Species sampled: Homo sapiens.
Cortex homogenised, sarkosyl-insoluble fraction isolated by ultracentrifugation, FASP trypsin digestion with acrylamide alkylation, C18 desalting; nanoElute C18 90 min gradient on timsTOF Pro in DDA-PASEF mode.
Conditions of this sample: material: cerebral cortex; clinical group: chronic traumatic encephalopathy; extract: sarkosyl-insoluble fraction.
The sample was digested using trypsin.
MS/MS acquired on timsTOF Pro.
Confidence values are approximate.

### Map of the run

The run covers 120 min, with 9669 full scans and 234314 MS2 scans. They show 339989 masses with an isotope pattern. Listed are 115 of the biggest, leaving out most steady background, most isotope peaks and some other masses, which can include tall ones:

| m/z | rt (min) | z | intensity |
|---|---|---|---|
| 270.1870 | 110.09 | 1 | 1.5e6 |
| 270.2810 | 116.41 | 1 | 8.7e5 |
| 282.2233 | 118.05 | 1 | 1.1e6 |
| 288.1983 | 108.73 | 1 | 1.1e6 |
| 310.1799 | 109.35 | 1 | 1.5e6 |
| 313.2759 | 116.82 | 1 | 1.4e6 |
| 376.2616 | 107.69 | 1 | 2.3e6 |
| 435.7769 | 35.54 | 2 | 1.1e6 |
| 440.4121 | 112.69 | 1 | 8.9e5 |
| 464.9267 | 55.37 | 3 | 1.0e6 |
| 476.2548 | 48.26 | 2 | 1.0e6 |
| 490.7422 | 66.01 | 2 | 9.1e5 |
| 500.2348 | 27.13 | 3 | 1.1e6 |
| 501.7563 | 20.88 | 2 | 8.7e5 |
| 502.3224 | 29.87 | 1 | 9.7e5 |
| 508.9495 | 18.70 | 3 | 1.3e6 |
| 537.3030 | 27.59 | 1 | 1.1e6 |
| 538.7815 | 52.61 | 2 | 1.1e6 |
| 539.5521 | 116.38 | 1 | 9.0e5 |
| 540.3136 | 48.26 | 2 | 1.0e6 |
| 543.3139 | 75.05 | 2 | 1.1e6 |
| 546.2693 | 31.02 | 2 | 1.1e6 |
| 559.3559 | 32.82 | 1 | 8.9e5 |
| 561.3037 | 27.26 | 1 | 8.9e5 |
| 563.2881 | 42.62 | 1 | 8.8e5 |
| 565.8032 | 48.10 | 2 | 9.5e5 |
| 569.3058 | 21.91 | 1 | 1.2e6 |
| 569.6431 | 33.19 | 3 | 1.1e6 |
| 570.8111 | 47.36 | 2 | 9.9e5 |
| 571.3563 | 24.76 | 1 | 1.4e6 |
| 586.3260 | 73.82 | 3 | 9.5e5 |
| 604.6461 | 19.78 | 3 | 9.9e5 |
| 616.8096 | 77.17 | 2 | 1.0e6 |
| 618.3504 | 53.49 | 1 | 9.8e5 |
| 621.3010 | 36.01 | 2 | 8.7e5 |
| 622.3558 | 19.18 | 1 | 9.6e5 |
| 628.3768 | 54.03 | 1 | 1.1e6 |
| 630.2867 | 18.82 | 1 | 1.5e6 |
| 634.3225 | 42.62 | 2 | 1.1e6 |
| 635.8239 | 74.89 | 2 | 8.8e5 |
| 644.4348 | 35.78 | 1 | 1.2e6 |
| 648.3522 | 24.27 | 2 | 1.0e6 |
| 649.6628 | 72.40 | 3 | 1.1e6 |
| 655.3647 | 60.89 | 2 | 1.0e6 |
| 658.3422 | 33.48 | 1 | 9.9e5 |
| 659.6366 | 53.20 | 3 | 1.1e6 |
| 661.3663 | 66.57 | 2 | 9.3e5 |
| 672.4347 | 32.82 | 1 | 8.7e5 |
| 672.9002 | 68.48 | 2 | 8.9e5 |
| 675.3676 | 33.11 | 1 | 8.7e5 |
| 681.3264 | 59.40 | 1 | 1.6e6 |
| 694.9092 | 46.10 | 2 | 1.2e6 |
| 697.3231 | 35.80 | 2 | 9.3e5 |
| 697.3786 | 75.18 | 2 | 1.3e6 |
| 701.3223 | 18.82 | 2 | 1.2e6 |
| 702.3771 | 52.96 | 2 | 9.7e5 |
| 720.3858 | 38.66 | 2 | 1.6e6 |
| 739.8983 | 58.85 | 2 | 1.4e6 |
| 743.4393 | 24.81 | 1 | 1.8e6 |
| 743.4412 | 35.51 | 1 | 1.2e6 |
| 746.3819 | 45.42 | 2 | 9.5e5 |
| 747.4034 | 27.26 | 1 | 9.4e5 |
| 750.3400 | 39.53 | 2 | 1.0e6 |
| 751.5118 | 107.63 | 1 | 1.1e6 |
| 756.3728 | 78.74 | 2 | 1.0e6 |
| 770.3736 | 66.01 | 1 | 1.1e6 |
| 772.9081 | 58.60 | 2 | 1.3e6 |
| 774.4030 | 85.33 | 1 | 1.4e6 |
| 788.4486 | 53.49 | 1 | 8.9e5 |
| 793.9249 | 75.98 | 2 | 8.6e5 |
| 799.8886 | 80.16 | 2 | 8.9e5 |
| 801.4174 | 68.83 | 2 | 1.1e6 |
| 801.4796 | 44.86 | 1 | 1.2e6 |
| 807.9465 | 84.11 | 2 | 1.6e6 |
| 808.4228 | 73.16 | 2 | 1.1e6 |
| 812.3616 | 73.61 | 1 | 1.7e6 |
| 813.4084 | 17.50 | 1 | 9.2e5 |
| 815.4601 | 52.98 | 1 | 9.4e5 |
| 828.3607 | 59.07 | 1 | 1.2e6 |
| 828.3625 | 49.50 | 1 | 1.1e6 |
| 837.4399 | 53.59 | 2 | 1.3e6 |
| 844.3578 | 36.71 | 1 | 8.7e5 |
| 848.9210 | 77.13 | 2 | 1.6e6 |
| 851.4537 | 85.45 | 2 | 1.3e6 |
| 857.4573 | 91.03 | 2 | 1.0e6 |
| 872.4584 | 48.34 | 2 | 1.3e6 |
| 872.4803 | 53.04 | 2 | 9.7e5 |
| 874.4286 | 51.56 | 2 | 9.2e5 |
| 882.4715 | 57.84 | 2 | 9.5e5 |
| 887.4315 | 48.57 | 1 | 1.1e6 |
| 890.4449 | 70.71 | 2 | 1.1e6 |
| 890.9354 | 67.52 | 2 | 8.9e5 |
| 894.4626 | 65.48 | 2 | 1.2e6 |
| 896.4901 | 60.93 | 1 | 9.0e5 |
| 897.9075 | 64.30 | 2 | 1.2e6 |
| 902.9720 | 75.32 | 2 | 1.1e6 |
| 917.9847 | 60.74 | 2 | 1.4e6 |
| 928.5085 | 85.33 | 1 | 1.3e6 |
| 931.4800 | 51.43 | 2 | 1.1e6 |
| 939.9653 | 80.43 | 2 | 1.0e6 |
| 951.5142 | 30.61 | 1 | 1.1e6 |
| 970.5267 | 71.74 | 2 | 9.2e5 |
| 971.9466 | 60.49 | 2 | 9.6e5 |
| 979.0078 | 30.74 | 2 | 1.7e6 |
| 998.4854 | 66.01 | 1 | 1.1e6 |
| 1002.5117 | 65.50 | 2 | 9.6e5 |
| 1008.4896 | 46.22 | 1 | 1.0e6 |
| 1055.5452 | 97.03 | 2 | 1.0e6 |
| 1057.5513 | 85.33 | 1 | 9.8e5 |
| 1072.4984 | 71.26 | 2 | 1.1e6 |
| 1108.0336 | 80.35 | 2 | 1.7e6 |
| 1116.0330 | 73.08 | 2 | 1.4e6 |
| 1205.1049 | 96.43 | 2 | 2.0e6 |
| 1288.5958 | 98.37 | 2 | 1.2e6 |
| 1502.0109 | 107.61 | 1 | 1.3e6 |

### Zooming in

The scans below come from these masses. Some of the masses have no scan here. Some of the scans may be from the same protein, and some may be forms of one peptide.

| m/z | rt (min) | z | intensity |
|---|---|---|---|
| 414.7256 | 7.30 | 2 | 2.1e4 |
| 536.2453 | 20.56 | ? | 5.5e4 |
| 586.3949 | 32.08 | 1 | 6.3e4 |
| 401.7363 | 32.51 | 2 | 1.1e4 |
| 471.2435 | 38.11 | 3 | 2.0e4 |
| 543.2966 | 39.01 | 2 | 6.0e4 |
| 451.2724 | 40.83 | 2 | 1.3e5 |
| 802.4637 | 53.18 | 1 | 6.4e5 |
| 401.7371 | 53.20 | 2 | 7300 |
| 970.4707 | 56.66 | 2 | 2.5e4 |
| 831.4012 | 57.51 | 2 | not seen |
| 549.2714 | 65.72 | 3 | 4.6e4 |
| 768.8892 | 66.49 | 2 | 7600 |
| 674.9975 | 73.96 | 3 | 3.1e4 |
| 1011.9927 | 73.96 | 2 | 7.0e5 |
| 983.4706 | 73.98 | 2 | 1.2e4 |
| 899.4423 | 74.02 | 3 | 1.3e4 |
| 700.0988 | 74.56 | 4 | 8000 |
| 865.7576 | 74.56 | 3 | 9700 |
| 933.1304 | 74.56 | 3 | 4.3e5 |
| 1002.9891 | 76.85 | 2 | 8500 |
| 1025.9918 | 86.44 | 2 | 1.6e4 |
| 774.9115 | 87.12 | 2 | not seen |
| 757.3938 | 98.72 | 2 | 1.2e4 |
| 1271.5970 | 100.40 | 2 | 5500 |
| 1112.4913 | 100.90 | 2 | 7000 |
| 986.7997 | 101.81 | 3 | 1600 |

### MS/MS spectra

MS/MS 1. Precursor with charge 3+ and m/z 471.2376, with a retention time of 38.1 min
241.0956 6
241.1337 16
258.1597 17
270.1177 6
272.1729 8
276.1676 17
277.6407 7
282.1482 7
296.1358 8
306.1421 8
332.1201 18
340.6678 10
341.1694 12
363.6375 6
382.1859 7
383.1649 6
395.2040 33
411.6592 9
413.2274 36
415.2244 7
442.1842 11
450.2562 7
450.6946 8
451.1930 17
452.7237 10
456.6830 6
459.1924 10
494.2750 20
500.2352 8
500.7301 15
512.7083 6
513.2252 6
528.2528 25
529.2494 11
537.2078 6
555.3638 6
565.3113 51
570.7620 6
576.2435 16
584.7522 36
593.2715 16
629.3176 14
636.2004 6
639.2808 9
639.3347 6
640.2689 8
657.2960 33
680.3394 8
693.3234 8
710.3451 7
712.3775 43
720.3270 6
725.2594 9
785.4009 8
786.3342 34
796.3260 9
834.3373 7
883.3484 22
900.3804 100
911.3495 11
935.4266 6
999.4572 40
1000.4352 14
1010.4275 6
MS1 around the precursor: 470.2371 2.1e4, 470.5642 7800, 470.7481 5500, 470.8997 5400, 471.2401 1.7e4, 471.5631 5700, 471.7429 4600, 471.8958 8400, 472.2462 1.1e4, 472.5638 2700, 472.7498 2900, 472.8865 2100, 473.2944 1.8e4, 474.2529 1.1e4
Ions assigned:
258.1597  y(2)-H2O
276.1676  y(2)
413.2274  y(3)
442.1842  y(7)-NH3^2
450.6946  y(7)^2
500.2352  y(8)^2
528.2528  y(4)
584.7522  y(9)-NH3^2
593.2715  y(9)^2
639.2808  y(5)-H2O
640.2689  y(5)-NH3
657.2960  y(5)
786.3342  y(6)
883.3484  y(7)-NH3
900.3804  y(7)
999.4572  y(8)
Interpretation: LIWVNEEDHTR
Estimated probability: 99%
Source protein: Creatine kinase U-type, mitochondrial (CKMT1A, P12532)

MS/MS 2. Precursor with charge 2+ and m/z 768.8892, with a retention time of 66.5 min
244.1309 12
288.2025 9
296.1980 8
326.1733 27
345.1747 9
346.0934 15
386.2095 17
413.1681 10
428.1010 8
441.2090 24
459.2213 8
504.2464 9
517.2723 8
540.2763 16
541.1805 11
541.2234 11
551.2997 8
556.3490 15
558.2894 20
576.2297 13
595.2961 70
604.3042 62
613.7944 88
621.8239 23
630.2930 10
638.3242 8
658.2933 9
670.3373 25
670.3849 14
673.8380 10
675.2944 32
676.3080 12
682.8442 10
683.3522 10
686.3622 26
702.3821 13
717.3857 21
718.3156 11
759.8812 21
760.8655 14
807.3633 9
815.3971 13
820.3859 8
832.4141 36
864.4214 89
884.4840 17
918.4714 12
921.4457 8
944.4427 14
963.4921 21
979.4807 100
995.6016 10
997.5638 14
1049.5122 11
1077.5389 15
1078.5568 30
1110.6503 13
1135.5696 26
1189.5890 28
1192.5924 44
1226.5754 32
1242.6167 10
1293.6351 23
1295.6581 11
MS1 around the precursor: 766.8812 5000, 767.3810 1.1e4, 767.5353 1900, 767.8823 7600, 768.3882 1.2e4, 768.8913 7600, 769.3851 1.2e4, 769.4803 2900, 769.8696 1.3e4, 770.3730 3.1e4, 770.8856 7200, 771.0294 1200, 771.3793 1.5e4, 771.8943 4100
Ions assigned:
244.1309  b(3)
345.1747  b(4)
386.2095  y(3)-NH3
441.2090  b(6)-H2O
459.2213  b(6)
517.2723  y(4)
540.2763  b(7)-H2O
558.2894  b(7)
604.3042  y(5)
638.3242  y(12)-H2O^2
673.8380  y(13)-H2O^2
682.8442  y(13)^2
683.3522  y(13)^2+i
717.3857  y(6)
759.8812  p-H2O^2
815.3971  y(7)-NH3
820.3859  b(9)
832.4141  y(7)
979.4807  y(8)
1078.5568  y(9)
1135.5696  y(10)
1192.5924  y(11)
1293.6351  y(12)
Interpretation: TAATGGVFDISNLDR
Estimated probability: 99%
Source protein: Creatine kinase U-type, mitochondrial (CKMT1A, P12532)

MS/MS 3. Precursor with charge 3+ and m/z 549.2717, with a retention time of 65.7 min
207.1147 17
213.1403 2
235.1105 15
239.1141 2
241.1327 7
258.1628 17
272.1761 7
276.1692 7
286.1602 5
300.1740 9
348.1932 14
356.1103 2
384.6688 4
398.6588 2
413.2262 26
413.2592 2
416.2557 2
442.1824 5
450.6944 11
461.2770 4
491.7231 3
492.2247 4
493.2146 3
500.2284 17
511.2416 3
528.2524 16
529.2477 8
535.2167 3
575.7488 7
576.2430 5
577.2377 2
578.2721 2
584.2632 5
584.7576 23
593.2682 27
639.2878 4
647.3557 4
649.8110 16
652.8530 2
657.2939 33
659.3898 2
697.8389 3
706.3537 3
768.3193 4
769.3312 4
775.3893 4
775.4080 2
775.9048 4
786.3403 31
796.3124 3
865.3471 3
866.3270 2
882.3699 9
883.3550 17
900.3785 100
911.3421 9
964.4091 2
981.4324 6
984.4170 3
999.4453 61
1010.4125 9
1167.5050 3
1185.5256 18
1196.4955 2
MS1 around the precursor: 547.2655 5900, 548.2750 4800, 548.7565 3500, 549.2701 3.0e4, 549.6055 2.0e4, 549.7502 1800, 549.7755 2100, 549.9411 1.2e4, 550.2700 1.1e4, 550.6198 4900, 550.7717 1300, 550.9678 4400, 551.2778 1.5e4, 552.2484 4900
Relative to scan 1, this peptide measures about 234.10 Da heavier. The peaks in common include that scan's y(4), y(5), y(6), y(7), y(7)^2, y(8), y(8)^2 and y(9)^2.
Ions assigned:
207.1147  y(3)^2
235.1105  b(2)
239.1141  int. HT
276.1692  y(2)
348.1932  b(3)
384.6688  y(6)-H2O^2
413.2262  y(3)
442.1824  y(7)-NH3^2
450.6944  y(7)^2
461.2770  b(4)
500.2284  y(8)^2
528.2524  y(4)
584.2632  y(9)-H2O^2
584.7576  y(9)-NH3^2
593.2682  y(9)^2
639.2878  y(5)-H2O
647.3557  b(5)
649.8110  y(10)^2
657.2939  y(5)
697.8389  y(11)-NH3^2
706.3537  y(11)^2
768.3193  y(6)-H2O
786.3403  y(6)
882.3699  y(7)-H2O
883.3550  y(7)-NH3
900.3785  y(7)
981.4324  y(8)-H2O
999.4453  y(8)
1167.5050  y(9)-H2O
1185.5256  y(9)
Interpretation: SFLIWVNEEDHTR
Estimated probability: 99%
Source protein: Creatine kinase U-type, mitochondrial (CKMT1A, P12532)

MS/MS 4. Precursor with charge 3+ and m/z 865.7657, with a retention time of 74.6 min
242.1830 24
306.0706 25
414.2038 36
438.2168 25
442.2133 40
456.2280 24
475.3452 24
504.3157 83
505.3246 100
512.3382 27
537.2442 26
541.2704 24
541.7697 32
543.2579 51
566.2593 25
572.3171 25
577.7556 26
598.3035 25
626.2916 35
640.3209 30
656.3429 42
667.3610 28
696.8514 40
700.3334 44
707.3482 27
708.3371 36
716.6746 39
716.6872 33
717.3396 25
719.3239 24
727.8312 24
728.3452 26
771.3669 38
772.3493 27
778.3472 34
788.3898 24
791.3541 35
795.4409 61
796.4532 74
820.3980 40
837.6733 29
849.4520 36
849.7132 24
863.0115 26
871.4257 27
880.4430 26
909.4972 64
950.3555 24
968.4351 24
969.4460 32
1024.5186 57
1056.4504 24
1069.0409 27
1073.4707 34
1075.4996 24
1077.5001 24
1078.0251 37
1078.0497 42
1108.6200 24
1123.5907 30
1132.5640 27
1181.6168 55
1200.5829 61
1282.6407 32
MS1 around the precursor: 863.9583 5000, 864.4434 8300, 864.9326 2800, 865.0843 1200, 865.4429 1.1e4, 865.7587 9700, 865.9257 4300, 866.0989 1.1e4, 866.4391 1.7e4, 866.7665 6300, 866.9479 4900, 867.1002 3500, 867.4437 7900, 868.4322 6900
Ions assigned:
442.2133  b(4)
504.3157  y(4)
543.2579  b(5)
656.3429  b(6)
696.8514  y(13)-NH3^2
771.3669  b(7)
795.4409  y(7)
909.4972  y(8)
1024.5186  y(9)
1056.4504  b(9)-NH3
1069.0409  y(19)-NH3^2
1073.4707  b(9)
1123.5907  y(10)
Interpretation: PTGWTLDQC(+71.04)IQTGVDNPGHPFIK
Estimated probability: 90%
Source protein: Creatine kinase U-type, mitochondrial (CKMT1A, P12532)

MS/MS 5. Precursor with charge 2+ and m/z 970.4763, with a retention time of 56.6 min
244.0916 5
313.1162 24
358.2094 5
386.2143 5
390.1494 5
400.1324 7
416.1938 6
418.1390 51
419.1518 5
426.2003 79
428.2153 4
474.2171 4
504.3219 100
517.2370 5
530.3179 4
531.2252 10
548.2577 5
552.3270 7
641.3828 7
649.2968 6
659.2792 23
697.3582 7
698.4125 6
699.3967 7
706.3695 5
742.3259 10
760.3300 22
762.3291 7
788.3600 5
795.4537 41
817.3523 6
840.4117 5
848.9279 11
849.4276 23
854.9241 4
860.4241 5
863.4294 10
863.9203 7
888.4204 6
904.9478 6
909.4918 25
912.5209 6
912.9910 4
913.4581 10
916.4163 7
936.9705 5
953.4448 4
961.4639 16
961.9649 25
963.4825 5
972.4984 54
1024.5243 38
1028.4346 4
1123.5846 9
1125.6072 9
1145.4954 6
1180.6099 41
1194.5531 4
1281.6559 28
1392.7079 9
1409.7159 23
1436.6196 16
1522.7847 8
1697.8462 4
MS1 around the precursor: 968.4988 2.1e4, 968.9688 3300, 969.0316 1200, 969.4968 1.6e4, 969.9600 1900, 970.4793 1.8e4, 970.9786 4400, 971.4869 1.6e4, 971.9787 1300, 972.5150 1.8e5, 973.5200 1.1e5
Relative to scan 4, this peptide measures about 655.34 Da lighter. Recurring here: that scan's y(4), y(7), y(8), y(9) and y(10). Shifted by that mass: that scan's b(9) to 418.1390 (b(3) here).
Ions assigned:
244.0916  b(2)
358.2094  int. PFI
390.1494  a(3)
400.1324  b(3)-H2O
416.1938  int. QC(+71.04)I
418.1390  b(3)
426.2003  int. VDNP
504.3219  y(4)
531.2252  b(4)
641.3828  y(5)
659.2792  b(5)
742.3259  b(6)-H2O
760.3300  b(6)
795.4537  y(7)
817.3523  b(7)
840.4117  y(15)-NH3^2
848.9279  y(15)^2
888.4204  b(16)-H2O^2
909.4918  y(8)
916.4163  b(8)
961.4639  p-H2O^2
961.9649  p-NH3^2
1024.5243  y(9)
1123.5846  y(10)
1145.4954  b(10)
1180.6099  y(11)
1281.6559  y(12)
1392.7079  y(13)-NH3
1409.7159  y(13)
1436.6196  b(13)
1522.7847  y(14)
Interpretation: DQC(+71.04)IQTGVDNPGHPFIK
Estimated probability: 99%
Source protein: Creatine kinase U-type, mitochondrial (CKMT1A, P12532) (or a close relative)

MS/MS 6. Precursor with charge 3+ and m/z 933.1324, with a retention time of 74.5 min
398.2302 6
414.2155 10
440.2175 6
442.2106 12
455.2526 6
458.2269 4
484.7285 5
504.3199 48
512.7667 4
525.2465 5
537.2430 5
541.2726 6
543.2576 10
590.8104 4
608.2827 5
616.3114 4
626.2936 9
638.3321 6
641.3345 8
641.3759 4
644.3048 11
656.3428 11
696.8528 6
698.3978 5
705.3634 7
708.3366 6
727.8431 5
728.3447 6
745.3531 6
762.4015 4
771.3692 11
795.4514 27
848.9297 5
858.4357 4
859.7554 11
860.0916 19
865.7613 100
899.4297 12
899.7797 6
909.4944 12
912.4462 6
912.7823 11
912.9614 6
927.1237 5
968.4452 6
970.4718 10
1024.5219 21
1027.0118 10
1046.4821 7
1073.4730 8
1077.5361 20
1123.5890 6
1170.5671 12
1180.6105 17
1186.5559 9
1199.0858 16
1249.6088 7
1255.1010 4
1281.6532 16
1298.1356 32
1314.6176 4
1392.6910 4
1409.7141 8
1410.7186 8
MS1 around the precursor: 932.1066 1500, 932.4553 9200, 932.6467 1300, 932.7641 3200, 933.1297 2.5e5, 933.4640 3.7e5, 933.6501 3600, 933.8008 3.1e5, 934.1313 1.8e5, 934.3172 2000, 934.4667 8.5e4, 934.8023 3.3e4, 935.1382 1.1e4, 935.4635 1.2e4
Relative to scan 4, the neutral mass is about 202.10 Da heavier. Recurring here: that scan's y(4), y(7), y(8), y(9) and y(10). Moved by the same mass: scan 4's b(4) to 644.3048 (b(6) here), b(5) to 745.3531 (b(7) here), b(6) to 858.4357 (b(8) here).
Ions assigned:
398.2302  y(7)^2
440.2175  b(5)-H2O
442.2106  int. PTGW
455.2526  y(8)^2
458.2269  b(5)
504.3199  y(4)
512.7667  y(9)^2
543.2576  int. PTGWT
590.8104  y(11)^2
616.3114  a(6)
626.2936  b(6)-H2O
641.3345  y(12)^2
641.3759  y(5)
644.3048  b(6)
656.3428  int. PTGWTL
696.8528  y(13)-NH3^2
698.3978  y(6)
705.3634  y(13)^2
745.3531  b(7)
795.4514  y(7)
848.9297  y(15)^2
858.4357  b(8)
865.7613  y(23)^3
909.4944  y(8)
912.9614  y(16)^2
927.1237  p-H2O^3
970.4718  y(17)^2
1024.5219  y(9)
1027.0118  y(18)^2
1077.5361  y(19)^2
1123.5890  y(10)
1170.5671  y(20)^2
1180.6105  y(11)
1199.0858  y(21)^2
1249.6088  y(22)^2
1281.6532  y(12)
1298.1356  y(23)^2
1392.6910  y(13)-NH3
1409.7141  y(13)
1410.7186  y(13)+i
Interpretation: TTPTGWTLDQC(+71.04)IQTGVDNPGHPFIK
Estimated probability: 99%
Source protein: Creatine kinase U-type, mitochondrial (CKMT1A, P12532)

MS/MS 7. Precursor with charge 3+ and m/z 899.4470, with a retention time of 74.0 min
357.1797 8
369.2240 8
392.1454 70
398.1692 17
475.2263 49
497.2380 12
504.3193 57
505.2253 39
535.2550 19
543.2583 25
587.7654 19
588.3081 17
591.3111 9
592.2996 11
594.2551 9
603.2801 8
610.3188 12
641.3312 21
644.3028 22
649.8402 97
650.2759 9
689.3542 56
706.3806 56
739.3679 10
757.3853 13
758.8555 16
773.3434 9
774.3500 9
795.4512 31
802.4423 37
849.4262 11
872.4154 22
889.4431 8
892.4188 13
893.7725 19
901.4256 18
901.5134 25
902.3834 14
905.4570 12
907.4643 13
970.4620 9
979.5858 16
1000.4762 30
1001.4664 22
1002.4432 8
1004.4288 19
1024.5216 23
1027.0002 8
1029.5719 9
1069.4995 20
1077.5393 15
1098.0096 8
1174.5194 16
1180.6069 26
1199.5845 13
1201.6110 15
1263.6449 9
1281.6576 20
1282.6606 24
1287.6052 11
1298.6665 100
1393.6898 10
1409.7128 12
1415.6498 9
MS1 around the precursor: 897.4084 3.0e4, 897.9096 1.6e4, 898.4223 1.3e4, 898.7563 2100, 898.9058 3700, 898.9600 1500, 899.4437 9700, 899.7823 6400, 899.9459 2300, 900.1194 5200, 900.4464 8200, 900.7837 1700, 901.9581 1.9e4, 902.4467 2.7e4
Against scan 4, the neutral mass is about 101.04 Da heavier. The peaks in common include that scan's y(4), y(7) and y(9). Moved by the same mass: that scan's b(4) to 543.2583 (b(5) here), b(5) to 644.3028 (b(6) here), b(6) to 757.3853 (b(7) here), b(7) to 872.4154 (b(8) here), b(9) to 1174.5194 (b(10) here).
Ions assigned:
357.1797  b(4)
504.3193  y(4)
543.2583  b(5)
641.3312  y(12)^2
644.3028  b(6)
739.3679  b(7)-H2O
757.3853  b(7)
795.4512  y(7)
872.4154  b(8)
893.7725  p-NH3^3
970.4620  y(17)^2
1000.4762  b(9)
1024.5216  y(9)
1027.0002  y(18)^2
1077.5393  y(19)^2
1174.5194  b(10)
1180.6069  y(11)
1263.6449  y(12)-H2O
1281.6576  y(12)
1282.6606  y(12)+i
1287.6052  b(11)
1409.7128  y(13)
1415.6498  b(12)
Interpretation: TPTGWTLDQC(+71.04)IQTGVDNPGHPFIK
Estimated probability: 95%
Lower-ranked matches: PTTGWTLDQC(+71.04)IQTGVDNPGHPFIK (5%)
Two adjacent residues could be the other way round.
Source protein: Creatine kinase U-type, mitochondrial (CKMT1A, P12532)

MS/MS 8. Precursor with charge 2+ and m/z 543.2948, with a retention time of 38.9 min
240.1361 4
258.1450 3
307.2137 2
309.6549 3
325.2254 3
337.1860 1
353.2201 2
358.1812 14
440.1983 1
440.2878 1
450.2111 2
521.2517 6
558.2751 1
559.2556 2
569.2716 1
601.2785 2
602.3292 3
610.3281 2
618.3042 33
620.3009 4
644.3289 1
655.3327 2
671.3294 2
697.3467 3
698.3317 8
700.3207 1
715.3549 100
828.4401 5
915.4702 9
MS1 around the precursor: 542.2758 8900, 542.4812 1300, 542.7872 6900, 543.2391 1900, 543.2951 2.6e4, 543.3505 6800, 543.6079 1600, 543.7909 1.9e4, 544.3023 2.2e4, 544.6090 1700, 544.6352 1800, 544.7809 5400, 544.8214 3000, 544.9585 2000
Ions assigned:
240.1361  b(3)-H2O
258.1450  b(3)
309.6549  y(5)^2
353.2201  b(4)-H2O
358.1812  y(6)^2
440.1983  int. PPAC(+71.04)
450.2111  y(3)
521.2517  y(4)
601.2785  y(5)-NH3
618.3042  y(5)
697.3467  y(6)-H2O
698.3317  y(6)-NH3
715.3549  y(6)
828.4401  y(7)
915.4702  y(8)
Interpretation: GLSLPPAC(+71.04)TR
Estimated probability: 99%
Source protein: Creatine kinase U-type, mitochondrial (CKMT1A, P12532) (or a close relative)

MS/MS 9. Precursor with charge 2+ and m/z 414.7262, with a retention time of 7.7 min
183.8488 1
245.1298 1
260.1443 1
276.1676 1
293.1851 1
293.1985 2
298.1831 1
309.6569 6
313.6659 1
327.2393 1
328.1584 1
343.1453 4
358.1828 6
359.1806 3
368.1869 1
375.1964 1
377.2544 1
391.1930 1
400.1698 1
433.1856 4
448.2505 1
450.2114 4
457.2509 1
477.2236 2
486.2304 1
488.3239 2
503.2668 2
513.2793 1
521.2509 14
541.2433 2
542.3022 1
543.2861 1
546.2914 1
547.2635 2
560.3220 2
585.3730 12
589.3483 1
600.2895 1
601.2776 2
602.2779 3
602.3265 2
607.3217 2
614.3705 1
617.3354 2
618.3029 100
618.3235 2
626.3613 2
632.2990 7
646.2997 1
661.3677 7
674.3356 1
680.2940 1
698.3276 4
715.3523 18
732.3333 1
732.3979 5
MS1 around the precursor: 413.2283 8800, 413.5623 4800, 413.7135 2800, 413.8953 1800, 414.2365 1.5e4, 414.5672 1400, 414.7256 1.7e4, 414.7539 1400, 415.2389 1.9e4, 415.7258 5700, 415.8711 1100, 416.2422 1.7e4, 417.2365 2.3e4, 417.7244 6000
Against scan 8, the neutral mass is about 257.14 Da lighter. Shared peaks include scan 8's y(3), y(4), y(5), y(5)^2, y(6) and y(6)^2.
Ions assigned:
276.1676  y(2)
309.6569  y(5)^2
343.1453  int. PAC(+71.04)
358.1828  y(6)^2
433.1856  y(3)-NH3
450.2114  y(3)
521.2509  y(4)
541.2433  int. PPAC(+71.04)T
600.2895  y(5)-H2O
601.2776  y(5)-NH3
618.3029  y(5)
698.3276  y(6)-NH3
715.3523  y(6)
Interpretation: LPPAC(+71.04)TR
Estimated probability: 99%
Source protein: Creatine kinase U-type, mitochondrial (CKMT1A, P12532) (or a close relative)

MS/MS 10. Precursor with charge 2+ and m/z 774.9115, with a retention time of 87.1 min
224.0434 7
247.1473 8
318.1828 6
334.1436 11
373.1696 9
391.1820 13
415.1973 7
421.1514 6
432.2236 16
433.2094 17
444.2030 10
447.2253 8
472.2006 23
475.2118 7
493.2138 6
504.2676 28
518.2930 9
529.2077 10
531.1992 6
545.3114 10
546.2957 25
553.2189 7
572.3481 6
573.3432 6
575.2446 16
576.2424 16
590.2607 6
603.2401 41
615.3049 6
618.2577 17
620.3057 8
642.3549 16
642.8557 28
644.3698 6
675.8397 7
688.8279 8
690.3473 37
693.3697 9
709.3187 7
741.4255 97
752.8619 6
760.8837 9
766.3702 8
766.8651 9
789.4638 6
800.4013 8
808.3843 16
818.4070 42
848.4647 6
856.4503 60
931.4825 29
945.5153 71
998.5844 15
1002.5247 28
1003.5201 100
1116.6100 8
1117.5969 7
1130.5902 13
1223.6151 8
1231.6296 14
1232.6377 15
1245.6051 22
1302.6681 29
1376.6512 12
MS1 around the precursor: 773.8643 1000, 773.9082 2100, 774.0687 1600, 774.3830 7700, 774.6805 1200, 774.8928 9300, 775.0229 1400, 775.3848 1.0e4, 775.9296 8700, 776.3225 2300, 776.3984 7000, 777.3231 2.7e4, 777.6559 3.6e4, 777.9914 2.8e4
Ions assigned:
247.1473  b(2)
318.1828  b(3)
334.1436  int. FAD
415.1973  b(4)-H2O
432.2236  y(3)
433.2094  b(4)
447.2253  int. FADL
545.3114  y(4)
546.2957  b(5)
644.3698  y(5)
693.3697  b(6)
741.4255  y(6)
808.3843  b(7)
856.4503  y(7)
1003.5201  y(8)
1116.6100  y(9)
1117.5969  b(10)
1231.6296  y(10)
1232.6377  y(10)+i
1302.6681  y(11)
Interpretation: VFADLFDPVIQER
Estimated probability: 99%
Source protein: Creatine kinase U-type, mitochondrial (CKMT1A, P12532)

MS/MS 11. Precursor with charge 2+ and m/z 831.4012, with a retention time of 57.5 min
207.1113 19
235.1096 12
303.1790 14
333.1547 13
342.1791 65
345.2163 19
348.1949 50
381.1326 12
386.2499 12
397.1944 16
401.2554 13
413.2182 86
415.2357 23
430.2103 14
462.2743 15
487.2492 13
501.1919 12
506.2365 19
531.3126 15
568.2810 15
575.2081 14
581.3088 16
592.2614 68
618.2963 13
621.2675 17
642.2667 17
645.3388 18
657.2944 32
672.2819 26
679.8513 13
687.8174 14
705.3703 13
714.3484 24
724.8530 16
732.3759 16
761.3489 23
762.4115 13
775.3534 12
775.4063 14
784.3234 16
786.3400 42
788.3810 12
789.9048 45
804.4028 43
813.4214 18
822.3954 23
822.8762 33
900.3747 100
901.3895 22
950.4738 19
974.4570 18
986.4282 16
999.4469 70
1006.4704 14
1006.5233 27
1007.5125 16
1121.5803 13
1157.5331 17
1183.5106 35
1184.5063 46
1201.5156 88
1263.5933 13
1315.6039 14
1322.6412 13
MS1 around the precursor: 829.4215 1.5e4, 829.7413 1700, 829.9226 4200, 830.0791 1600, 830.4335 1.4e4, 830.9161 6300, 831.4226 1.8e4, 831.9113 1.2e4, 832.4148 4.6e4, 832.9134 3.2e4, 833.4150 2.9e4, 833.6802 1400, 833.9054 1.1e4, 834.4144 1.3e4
Against scan 3, the neutral mass is about 15.99 Da heavier. Recurring here: scan 3's b(2), b(3), y(3), y(5), y(6), y(7) and y(8). Shifted by that mass, divided by the ion's charge: that scan's y(9) to 1201.5156, y(11)^2 to 714.3484.
Ions assigned:
207.1113  a(2)
235.1096  b(2)
348.1949  b(3)
413.2182  y(3)
415.2357  int. IW(+15.99)V
592.2614  y(9)-H2O^2
645.3388  b(5)-H2O
657.2944  y(5)
714.3484  y(11)^2
762.4115  b(6)
786.3400  y(6)
822.3954  p-H2O^2
822.8762  p-NH3^2
900.3747  y(7)
999.4469  y(8)
1183.5106  y(9)-H2O
1184.5063  y(9)-NH3
1201.5156  y(9)
Interpretation: SFLIW(+15.99)VNEEDHTR
Estimated probability: 90%
Source protein: Creatine kinase U-type, mitochondrial (CKMT1A, P12532)

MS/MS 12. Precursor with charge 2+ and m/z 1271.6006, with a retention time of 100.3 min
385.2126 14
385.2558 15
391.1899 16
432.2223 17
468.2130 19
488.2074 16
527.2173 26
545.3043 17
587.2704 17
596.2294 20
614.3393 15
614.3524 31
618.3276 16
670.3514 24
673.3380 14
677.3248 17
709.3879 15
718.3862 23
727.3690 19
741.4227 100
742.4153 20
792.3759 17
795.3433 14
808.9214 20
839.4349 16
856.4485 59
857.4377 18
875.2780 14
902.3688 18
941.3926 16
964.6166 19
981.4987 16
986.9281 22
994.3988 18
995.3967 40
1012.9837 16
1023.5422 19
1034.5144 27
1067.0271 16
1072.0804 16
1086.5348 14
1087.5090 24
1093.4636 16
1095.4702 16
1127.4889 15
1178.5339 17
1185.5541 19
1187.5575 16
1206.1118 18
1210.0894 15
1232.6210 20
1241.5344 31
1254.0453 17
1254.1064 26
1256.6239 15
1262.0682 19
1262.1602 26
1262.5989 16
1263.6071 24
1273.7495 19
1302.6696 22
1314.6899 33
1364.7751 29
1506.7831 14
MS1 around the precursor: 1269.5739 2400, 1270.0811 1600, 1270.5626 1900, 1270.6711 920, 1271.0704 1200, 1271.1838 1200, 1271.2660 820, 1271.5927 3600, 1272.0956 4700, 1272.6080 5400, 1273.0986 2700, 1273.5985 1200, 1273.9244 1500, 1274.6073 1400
Compared with scan 10, this peptide measures about 993.38 Da heavier. The peaks in common include scan 10's y(3), y(4), y(6), y(7) and y(11).
Ions assigned:
432.2223  y(3)
545.3043  y(4)
741.4227  y(6)
839.4349  y(14)^2
856.4485  y(7)
994.3988  b(9)
1093.4636  b(10)
1262.5989  p-H2O^2
1302.6696  y(11)
Interpretation: VAGDEETYEVFADLFDPVIQER
Estimated probability: 85%
Lower-ranked matches: other (15%)
Source protein: Creatine kinase U-type, mitochondrial (CKMT1A, P12532)

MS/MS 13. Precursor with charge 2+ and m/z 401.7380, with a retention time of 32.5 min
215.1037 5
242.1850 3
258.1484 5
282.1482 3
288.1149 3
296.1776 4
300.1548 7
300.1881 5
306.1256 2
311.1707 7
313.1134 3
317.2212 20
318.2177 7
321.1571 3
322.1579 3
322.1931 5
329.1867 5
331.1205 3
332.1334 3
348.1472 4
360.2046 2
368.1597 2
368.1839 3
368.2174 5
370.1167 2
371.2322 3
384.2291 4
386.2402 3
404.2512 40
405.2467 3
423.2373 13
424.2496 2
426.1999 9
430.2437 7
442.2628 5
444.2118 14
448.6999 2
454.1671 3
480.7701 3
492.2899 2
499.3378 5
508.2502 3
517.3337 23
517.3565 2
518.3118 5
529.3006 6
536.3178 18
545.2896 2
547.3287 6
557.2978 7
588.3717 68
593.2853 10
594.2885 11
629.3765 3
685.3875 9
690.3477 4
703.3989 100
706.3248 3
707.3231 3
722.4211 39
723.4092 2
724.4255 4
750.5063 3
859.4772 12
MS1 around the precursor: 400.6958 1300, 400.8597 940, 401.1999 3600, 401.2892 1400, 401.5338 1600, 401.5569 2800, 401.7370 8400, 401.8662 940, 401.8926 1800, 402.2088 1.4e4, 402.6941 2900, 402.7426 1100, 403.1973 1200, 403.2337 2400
Ions assigned:
215.1037  b(2)
242.1850  y(2)-H2O
258.1484  a(3)
300.1548  int. DAL
300.1881  y(3)-NH3
317.2212  y(3)
371.2322  int. LSGL
386.2402  y(4)-H2O
404.2512  y(4)
517.3337  y(5)
588.3717  y(6)
685.3875  y(7)-H2O
703.3989  y(7)
Interpretation: VDALSGLK
Estimated probability: 99%
Source protein: Creatine kinase U-type, mitochondrial (CKMT1A, P12532)

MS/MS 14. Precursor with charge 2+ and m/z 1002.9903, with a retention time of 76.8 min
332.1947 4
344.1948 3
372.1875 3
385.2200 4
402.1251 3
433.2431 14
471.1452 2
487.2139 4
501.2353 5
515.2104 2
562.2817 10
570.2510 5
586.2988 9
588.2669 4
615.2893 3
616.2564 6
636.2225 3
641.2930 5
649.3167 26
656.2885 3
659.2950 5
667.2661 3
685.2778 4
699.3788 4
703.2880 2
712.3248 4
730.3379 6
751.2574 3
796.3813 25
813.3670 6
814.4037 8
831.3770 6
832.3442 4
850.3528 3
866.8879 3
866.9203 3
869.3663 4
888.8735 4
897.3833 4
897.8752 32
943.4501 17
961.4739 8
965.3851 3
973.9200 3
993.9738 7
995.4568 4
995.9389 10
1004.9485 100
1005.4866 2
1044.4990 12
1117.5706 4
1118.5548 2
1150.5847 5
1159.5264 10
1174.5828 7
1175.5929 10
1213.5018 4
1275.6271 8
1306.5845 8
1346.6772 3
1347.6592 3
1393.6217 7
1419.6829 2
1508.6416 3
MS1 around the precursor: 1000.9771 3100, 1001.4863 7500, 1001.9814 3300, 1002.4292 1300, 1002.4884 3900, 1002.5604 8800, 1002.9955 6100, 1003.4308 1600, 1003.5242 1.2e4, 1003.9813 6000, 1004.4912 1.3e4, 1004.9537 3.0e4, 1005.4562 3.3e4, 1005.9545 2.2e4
Ions assigned:
344.1948  a(5)
372.1875  b(5)
385.2200  y(3)
487.2139  b(6)
570.2510  b(7)-H2O
586.2988  y(5)
588.2669  b(7)
641.2930  b(8)-H2O
659.2950  b(8)
699.3788  y(6)
712.3248  b(9)-H2O
730.3379  b(9)
796.3813  y(7)-H2O
813.3670  b(10)-H2O
814.4037  y(7)
831.3770  b(10)
866.9203  y(17)^2
943.4501  y(8)-H2O
961.4739  y(8)
993.9738  p-H2O^2
1044.4990  b(13)
1117.5706  y(10)
1174.5828  y(11)
1175.5929  y(11)+i
1275.6271  y(12)
1306.5845  b(15)
1346.6772  y(13)
1419.6829  b(16)
Interpretation: GTGGVDTAATGGVFDISNLD(-18.01)R
Estimated probability: 75%
Lower-ranked matches: GTGGVDTAATGGVFDIS(-18.01)NLDR (10%); other (15%)
Too few site-determining ions to place the modification firmly.
Source protein: Creatine kinase U-type, mitochondrial (CKMT1A, P12532)

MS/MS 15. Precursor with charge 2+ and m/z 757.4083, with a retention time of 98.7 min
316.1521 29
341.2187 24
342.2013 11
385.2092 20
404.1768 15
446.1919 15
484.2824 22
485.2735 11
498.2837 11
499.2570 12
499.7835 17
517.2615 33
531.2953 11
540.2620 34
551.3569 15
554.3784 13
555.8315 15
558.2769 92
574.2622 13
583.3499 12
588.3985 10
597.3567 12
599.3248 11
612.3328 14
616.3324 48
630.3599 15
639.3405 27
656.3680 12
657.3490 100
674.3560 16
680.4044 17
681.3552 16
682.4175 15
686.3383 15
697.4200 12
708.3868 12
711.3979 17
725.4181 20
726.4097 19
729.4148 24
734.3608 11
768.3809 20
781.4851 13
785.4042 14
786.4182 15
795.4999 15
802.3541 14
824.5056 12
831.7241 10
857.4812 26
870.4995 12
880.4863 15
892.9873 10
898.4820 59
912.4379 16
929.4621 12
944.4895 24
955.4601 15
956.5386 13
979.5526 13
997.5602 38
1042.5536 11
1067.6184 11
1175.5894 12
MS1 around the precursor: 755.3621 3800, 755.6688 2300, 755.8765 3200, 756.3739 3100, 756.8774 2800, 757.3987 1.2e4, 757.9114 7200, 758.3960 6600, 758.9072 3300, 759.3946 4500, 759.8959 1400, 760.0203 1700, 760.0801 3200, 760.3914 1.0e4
Ions assigned:
316.1521  b(3)
341.2187  int. LVQ
342.2013  int. VEL
385.2092  int. VIDG
404.1768  y(4)
499.2570  y(5)-H2O
517.2615  y(5)
540.2620  b(5)-H2O
558.2769  b(5)
616.3324  y(6)
639.3405  b(6)-H2O
657.3490  b(6)
711.3979  y(7)-H2O
729.4148  y(7)
768.3809  b(7)-NH3
785.4042  b(7)
857.4812  y(8)
870.4995  a(8)
880.4863  b(8)-H2O
898.4820  b(8)
956.5386  y(9)
979.5526  b(9)-H2O
997.5602  b(9)
Interpretation: SEVELVQIVIDGVN
Estimated probability: 50%
Lower-ranked matches: SEVELVQLVIDGVN (50%)
Leucine and isoleucine cannot be told apart here.
Source protein: Creatine kinase U-type, mitochondrial (CKMT1A, P12532) (or a close relative)

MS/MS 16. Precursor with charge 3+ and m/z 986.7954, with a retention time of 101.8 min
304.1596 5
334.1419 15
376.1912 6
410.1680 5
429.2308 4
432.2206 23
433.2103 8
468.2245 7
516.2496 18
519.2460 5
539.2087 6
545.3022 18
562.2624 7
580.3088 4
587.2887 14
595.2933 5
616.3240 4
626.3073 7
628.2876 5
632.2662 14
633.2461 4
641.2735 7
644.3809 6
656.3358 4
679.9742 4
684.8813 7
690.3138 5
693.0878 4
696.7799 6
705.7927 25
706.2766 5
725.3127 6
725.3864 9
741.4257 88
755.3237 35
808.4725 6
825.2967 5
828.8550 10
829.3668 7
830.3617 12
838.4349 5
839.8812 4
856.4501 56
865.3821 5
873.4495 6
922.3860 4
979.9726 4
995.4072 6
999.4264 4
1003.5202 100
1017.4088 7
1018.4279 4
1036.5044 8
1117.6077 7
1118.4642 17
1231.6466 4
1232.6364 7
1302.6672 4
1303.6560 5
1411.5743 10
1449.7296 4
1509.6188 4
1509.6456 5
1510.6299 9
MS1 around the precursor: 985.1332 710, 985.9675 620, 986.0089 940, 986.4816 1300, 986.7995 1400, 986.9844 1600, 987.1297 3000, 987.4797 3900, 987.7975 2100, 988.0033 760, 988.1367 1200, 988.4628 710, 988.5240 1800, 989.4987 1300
Against scan 12, the neutral mass is about 416.18 Da heavier. Recurring here: that scan's y(3), y(4), y(6), y(7) and y(11). Moved by the same mass: that scan's b(10) to 1509.6456 (b(14) here).
Ions assigned:
304.1596  y(2)
334.1419  int. FAD
432.2206  y(3)
433.2103  int. VFAD
516.2496  b(5)
545.3022  y(4)
587.2887  b(6)
616.3240  y(10)^2
626.3073  b(7)-H2O
644.3809  y(5)
725.3864  y(12)^2
741.4257  y(6)
838.4349  y(7)-H2O
856.4501  y(7)
999.4264  b(10)-H2O
1003.5202  y(8)
1017.4088  b(10)
1118.4642  b(11)
1231.6466  y(10)
1302.6672  y(11)
1449.7296  y(12)
1509.6456  b(14)
Interpretation: (+27.99)-TVGMVAGDEETYEVFADLFDPVIQER
Estimated probability: 75%
Lower-ranked matches: T(+27.99)VGMVAGDEETYEVFADLFDPVIQER (5%); other (20%)
Too few site-determining ions to place the modification firmly.
Source protein: Creatine kinase U-type, mitochondrial (CKMT1A, P12532), if the peptide is right

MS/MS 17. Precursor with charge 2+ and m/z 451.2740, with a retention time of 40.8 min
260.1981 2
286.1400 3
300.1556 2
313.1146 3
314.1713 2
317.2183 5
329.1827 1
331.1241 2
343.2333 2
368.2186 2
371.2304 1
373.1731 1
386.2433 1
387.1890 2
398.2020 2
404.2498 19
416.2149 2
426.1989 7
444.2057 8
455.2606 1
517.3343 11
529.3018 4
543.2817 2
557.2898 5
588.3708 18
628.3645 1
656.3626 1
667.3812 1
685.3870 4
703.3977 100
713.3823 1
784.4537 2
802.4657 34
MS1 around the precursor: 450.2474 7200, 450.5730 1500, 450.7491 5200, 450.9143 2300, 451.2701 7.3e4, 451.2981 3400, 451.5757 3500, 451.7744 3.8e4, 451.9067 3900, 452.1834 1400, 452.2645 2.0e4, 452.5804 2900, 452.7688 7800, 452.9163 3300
Compared with scan 13, this peptide measures about 99.07 Da heavier. The peaks in common include scan 13's y(3), y(4), y(5), y(6) and y(7). Moved by the same mass: that scan's b(2) to 314.1713 (b(3) here).
Ions assigned:
260.1981  y(2)
286.1400  int. VDA
300.1556  int. DAL
314.1713  b(3)
317.2183  y(3)
329.1827  int. ALSG
371.2304  int. LSGL
386.2433  y(4)-H2O
387.1890  int. DALS
404.2498  y(4)
517.3343  y(5)
588.3708  y(6)
685.3870  y(7)-H2O
703.3977  y(7)
784.4537  y(8)-H2O
802.4657  y(8)
Interpretation: VVDALSGLK
Estimated probability: 99%
Source protein: Creatine kinase U-type, mitochondrial (CKMT1A, P12532)

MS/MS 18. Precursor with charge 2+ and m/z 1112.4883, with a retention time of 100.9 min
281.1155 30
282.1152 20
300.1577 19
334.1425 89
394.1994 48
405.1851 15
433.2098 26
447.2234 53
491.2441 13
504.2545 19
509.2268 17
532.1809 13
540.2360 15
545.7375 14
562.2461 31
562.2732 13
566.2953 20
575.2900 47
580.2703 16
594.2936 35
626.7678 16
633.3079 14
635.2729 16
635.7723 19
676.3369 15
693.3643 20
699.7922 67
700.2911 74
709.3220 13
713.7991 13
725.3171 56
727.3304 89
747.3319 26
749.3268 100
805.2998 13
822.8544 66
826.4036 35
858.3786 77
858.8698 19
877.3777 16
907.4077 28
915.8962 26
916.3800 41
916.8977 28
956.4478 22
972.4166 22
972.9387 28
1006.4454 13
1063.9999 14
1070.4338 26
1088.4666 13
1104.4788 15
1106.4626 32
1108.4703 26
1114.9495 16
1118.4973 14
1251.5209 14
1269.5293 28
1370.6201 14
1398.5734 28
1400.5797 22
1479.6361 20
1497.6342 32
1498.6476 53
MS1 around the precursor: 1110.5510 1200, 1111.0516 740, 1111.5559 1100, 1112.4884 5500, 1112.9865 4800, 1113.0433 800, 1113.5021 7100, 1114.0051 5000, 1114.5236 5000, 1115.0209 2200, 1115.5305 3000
Ions assigned:
281.1155  y(2)
300.1577  int. ADL
334.1425  int. FAD
394.1994  y(3)
405.1851  b(4)
433.2098  int. VFAD
447.2234  int. EVFA
504.2545  b(5)
509.2268  y(4)
562.2461  y(5)-H2O
575.2900  b(6)
580.2703  y(5)
709.3220  y(6)-H2O
727.3304  y(6)
747.3319  b(8)
826.4036  y(7)
858.3786  b(9)-H2O
1088.4666  b(11)-H2O
1106.4626  b(11)
1118.4973  y(9)
1251.5209  b(12)-H2O
1269.5293  b(12)
1398.5734  b(13)
1479.6361  b(14)-H2O
1497.6342  b(14)
1498.6476  b(14)+i
Interpretation: TVGM(+15.99)VAGDEETYEVFADLFD
Estimated probability: 99%
Source protein: Creatine kinase U-type, mitochondrial (CKMT1A, P12532)

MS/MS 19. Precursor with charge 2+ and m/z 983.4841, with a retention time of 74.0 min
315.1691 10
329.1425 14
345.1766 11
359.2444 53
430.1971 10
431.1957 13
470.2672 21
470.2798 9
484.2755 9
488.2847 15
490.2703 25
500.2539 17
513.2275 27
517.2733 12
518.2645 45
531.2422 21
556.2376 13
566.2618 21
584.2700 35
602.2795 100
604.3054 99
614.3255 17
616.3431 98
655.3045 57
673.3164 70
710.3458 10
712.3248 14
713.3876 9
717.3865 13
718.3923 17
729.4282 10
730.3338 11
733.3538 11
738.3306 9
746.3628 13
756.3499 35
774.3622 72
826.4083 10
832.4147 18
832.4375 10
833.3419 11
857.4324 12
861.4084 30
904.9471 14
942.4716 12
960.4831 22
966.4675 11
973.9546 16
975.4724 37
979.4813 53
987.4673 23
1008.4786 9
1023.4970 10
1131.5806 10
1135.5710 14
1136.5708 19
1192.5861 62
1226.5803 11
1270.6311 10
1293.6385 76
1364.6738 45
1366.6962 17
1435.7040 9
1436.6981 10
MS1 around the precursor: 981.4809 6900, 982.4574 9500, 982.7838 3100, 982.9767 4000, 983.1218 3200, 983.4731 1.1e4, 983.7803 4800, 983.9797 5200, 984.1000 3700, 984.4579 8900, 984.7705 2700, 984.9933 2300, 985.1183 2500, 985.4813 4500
Compared with scan 2, the neutral mass is about 429.19 Da heavier. Shared peaks include that scan's y(4), y(5), y(6), y(7), y(8), y(10), y(11) and y(12). Moved by the same mass: that scan's b(3) to 673.3164 (b(8) here), b(4) to 774.3622 (b(9) here), b(7) to 987.4673 (b(12) here).
Ions assigned:
315.1691  b(4)
329.1425  int. GGVD
345.1766  int. TAAT
430.1971  b(5)
500.2539  y(4)-NH3
513.2275  b(6)-H2O
517.2733  y(4)
531.2422  b(6)
584.2700  b(7)-H2O
602.2795  b(7)
604.3054  y(5)
655.3045  b(8)-H2O
673.3164  b(8)
717.3865  y(6)
746.3628  a(9)
756.3499  b(9)-H2O
774.3622  b(9)
826.4083  y(16)^2
832.4147  y(7)
979.4813  y(8)
987.4673  b(12)
1135.5710  y(10)
1136.5708  y(10)+i
1192.5861  y(11)
1293.6385  y(12)
1364.6738  y(13)
1435.7040  y(14)
1436.6981  y(14)+i
Interpretation: TGGVDTAATGGVFDISNLDR
Estimated probability: 99%
Source protein: Creatine kinase U-type, mitochondrial (CKMT1A, P12532)

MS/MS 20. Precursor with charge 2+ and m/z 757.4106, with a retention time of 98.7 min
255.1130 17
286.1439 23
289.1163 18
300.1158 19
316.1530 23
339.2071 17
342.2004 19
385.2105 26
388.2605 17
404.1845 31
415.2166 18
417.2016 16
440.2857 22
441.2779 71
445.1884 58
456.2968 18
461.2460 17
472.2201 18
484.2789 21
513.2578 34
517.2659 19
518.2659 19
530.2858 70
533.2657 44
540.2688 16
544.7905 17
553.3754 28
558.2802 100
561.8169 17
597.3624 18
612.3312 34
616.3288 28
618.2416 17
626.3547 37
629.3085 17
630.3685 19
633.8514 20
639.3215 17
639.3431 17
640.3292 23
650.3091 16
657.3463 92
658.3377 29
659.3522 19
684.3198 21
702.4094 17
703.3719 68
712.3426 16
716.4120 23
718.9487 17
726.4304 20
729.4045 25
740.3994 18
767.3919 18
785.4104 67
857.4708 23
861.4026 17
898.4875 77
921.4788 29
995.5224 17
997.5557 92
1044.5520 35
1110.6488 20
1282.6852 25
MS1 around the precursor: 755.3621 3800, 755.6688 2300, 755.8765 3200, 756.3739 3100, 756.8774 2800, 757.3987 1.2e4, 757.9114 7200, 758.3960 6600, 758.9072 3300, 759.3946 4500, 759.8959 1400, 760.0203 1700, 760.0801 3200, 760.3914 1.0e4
Ions assigned:
316.1530  b(3)
342.2004  int. VEL
385.2105  int. VIDG
404.1845  y(4)
417.2016  a(4)
440.2857  int. VQIV
445.1884  b(4)
517.2659  y(5)
530.2858  a(5)
540.2688  b(5)-H2O
558.2802  b(5)
616.3288  y(6)
639.3431  b(6)-H2O
657.3463  b(6)
729.4045  y(7)
767.3919  b(7)-H2O
785.4104  b(7)
857.4708  y(8)
898.4875  b(8)
997.5557  b(9)
1110.6488  b(10)
1282.6852  b(12)
Interpretation: SEVELVQIVIDGVN
Estimated probability: 50%
Lower-ranked matches: SEVELVQLVIDGVN (50%)
Leucine and isoleucine cannot be told apart here.
Source protein: Creatine kinase U-type, mitochondrial (CKMT1A, P12532) (or a close relative)

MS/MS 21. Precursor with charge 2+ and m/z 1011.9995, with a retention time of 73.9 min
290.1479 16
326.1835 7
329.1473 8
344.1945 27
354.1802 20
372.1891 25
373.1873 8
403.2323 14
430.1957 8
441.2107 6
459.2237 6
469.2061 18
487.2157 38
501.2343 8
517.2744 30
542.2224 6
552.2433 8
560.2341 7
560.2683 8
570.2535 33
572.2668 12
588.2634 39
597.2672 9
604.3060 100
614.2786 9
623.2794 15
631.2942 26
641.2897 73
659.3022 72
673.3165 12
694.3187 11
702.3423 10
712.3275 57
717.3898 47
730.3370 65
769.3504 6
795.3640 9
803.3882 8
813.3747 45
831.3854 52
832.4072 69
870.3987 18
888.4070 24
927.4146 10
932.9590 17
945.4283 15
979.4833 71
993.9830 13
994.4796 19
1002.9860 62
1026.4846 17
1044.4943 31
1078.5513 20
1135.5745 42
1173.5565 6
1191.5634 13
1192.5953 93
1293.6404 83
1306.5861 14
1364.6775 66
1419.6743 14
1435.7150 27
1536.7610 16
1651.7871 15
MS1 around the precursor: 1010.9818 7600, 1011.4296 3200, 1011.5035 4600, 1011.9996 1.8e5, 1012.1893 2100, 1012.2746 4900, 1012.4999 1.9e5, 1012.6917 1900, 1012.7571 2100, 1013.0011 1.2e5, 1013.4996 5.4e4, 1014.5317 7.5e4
Against scan 19, the neutral mass is about 57.03 Da heavier. The two peak together, so the shorter may have broken off the longer in the ion source. Shared peaks include that scan's y(6), y(7), y(8), y(10), y(11), y(12), y(13) and y(14). Moved by the same mass: that scan's b(5) to 487.2157 (b(6) here), b(6) to 588.2634 (b(7) here), b(7) to 659.3022 (b(8) here), b(8) to 730.3370 (b(9) here), b(9) to 831.3854 (b(10) here).
Ions assigned:
290.1479  y(2)
329.1473  int. GGVD
344.1945  a(5)
354.1802  b(5)-H2O
372.1891  b(5)
403.2323  y(3)
430.1957  int. DISN
459.2237  a(6)
469.2061  b(6)-H2O
487.2157  b(6)
517.2744  y(4)
560.2683  a(7)
570.2535  b(7)-H2O
588.2634  b(7)
604.3060  y(5)
641.2897  b(8)-H2O
659.3022  b(8)
702.3423  a(9)
712.3275  b(9)-H2O
717.3898  y(6)
730.3370  b(9)
803.3882  a(10)
813.3747  b(10)-H2O
831.3854  b(10)
832.4072  y(7)
870.3987  b(11)-H2O
888.4070  b(11)
927.4146  b(12)-H2O
932.9590  y(19)^2
945.4283  b(12)
979.4833  y(8)
1002.9860  p-H2O^2
1026.4846  b(13)-H2O
1044.4943  b(13)
1078.5513  y(9)
1135.5745  y(10)
1173.5565  b(14)-H2O
1191.5634  b(14)
1192.5953  y(11)
1293.6404  y(12)
1306.5861  b(15)
1364.6775  y(13)
1419.6743  b(16)
1435.7150  y(14)
1536.7610  y(15)
1651.7871  y(16)
Interpretation: GTGGVDTAATGGVFDISNLDR
Estimated probability: 99%
Source protein: Creatine kinase U-type, mitochondrial (CKMT1A, P12532)

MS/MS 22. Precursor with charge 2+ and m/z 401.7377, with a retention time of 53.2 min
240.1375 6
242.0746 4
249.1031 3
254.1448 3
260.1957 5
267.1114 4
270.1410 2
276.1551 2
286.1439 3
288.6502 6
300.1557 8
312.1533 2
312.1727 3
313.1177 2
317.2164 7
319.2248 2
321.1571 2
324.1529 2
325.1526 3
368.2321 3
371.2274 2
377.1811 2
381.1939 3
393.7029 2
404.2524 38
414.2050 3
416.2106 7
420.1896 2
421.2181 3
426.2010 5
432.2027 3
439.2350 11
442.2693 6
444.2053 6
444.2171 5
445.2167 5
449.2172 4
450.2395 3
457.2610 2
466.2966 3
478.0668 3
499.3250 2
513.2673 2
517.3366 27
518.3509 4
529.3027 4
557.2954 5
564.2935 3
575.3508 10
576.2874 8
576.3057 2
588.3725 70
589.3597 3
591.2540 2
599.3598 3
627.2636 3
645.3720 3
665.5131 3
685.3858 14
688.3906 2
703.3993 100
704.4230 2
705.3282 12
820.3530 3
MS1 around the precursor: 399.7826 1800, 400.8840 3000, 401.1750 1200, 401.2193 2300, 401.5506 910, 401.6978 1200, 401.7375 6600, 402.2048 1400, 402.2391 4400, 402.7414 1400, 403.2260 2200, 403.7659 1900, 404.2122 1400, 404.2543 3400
Same precursor as scan 13, but 21 min later. Shared peaks include that scan's y(3), y(4), y(5), y(6) and y(7).
Ions assigned:
260.1957  y(2)
286.1439  b(3)
300.1557  int. DAL
317.2164  y(3)
371.2274  int. LSGL
404.2524  y(4)
499.3250  y(5)-H2O
517.3366  y(5)
588.3725  y(6)
685.3858  y(7)-H2O
703.3993  y(7)
Interpretation: VDALSGLK
Estimated probability: 99%
Source protein: Creatine kinase U-type, mitochondrial (CKMT1A, P12532)

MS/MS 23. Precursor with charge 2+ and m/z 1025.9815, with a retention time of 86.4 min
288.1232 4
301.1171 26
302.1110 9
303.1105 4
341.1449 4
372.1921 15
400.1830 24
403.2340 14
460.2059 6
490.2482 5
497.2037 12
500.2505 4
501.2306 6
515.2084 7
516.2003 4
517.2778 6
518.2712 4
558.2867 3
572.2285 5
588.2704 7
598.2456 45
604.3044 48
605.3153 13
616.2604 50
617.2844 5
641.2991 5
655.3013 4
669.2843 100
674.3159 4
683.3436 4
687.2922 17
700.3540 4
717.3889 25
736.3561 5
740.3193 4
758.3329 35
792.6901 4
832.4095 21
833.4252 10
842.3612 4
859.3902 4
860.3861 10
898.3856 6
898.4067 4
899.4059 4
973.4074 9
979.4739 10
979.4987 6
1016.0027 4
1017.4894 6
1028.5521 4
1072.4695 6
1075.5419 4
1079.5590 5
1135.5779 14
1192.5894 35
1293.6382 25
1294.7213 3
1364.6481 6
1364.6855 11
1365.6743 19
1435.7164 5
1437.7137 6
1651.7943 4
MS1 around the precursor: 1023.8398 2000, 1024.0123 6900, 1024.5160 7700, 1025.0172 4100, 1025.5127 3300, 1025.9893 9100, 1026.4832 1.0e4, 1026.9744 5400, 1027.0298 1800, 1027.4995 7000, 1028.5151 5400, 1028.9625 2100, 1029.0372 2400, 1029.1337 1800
Against scan 21, this peptide measures about 27.96 Da heavier. Recurring here: scan 21's y(7), y(8), y(10), y(11), y(12), y(13), y(14) and y(16). Moved by the same mass: that scan's b(12) to 973.4074, b(13) to 1072.4695.
Ions assigned:
301.1171  b(4)
400.1830  b(5)
403.2340  y(3)
497.2037  b(6)-H2O
500.2505  y(4)-NH3
515.2084  b(6)
517.2778  y(4)
598.2456  b(7)-H2O
604.3044  y(5)
616.2604  b(7)
669.2843  b(8)-H2O
687.2922  b(8)
700.3540  y(6)-NH3
717.3889  y(6)
740.3193  b(9)-H2O
758.3329  b(9)
832.4095  y(7)
859.3902  b(10)
898.3856  b(11)-H2O
973.4074  b(12)
979.4739  y(8)
1017.4894  p-NH3^2
1072.4695  b(13)
1135.5779  y(10)
1192.5894  y(11)
1293.6382  y(12)
1364.6855  y(13)
1435.7164  y(14)
1651.7943  y(16)
Interpretation: (+27.99)-GTGGVDTAATGGVFDISNLDR
Estimated probability: 90%
Source protein: Creatine kinase U-type, mitochondrial (CKMT1A, P12532)

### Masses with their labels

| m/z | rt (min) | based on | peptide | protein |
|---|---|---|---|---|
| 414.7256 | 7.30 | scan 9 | LPPAC(+71.04)TR | CKMT1A (or a close relative) |
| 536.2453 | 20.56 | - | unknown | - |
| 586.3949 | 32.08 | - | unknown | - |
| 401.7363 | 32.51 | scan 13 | VDALSGLK | CKMT1A |
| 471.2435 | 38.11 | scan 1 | LIWVNEEDHTR | CKMT1A |
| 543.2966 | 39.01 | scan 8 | GLSLPPAC(+71.04)TR | CKMT1A (or a close relative) |
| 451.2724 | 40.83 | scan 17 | VVDALSGLK | CKMT1A |
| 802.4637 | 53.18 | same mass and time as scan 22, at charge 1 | VDALSGLK | CKMT1A |
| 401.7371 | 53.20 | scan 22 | VDALSGLK | CKMT1A |
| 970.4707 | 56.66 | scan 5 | DQC(+71.04)IQTGVDNPGHPFIK | CKMT1A (or a close relative) |
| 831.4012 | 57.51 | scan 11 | SFLIW(+15.99)VNEEDHTR | CKMT1A |
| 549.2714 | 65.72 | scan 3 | SFLIWVNEEDHTR | CKMT1A |
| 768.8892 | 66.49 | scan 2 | TAATGGVFDISNLDR | CKMT1A |
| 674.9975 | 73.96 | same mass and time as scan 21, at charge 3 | GTGGVDTAATGGVFDISNLDR | CKMT1A |
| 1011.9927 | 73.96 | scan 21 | GTGGVDTAATGGVFDISNLDR | CKMT1A |
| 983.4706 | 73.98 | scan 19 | TGGVDTAATGGVFDISNLDR | CKMT1A |
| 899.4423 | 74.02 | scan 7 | TPTGWTLDQC(+71.04)IQTGVDNPGHPFIK | CKMT1A |
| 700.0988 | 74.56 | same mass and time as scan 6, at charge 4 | TTPTGWTLDQC(+71.04)IQTGVDNPGHPFIK | CKMT1A |
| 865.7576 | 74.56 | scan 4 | PTGWTLDQC(+71.04)IQTGVDNPGHPFIK | CKMT1A |
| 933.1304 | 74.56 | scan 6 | TTPTGWTLDQC(+71.04)IQTGVDNPGHPFIK | CKMT1A |
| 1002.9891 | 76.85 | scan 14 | GTGGVDTAATGGVFDISNLD(-18.01)R (site uncertain) | CKMT1A |
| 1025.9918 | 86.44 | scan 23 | (+27.99)-GTGGVDTAATGGVFDISNLDR | CKMT1A |
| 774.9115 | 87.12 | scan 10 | VFADLFDPVIQER | CKMT1A |
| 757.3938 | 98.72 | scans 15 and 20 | SEVELVQIVIDGVN (I or L uncertain) | CKMT1A (or a close relative) |
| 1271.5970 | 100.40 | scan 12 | VAGDEETYEVFADLFDPVIQER | CKMT1A |
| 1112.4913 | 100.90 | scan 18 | TVGM(+15.99)VAGDEETYEVFADLFD | CKMT1A |
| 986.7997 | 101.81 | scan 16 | (+27.99)-TVGMVAGDEETYEVFADLFDPVIQER (uncertain) | CKMT1A, if the peptide is right |

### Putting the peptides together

- Scans 1, 2, 3, 4, 5, 6, 7, 8, 9, 10, 11, 12, 13, 14, 15, 17, 18, 19, 20, 21, 22 and 23: 17 peptides of Creatine kinase U-type, mitochondrial (CKMT1A, P12532). These scans cover residues 79-129, 172-181, 191-199, 257-269, 354-374 and 378-391 of its 417 residues. 4 of the peptides could also come from a close relative. Scan 16 may belong here too.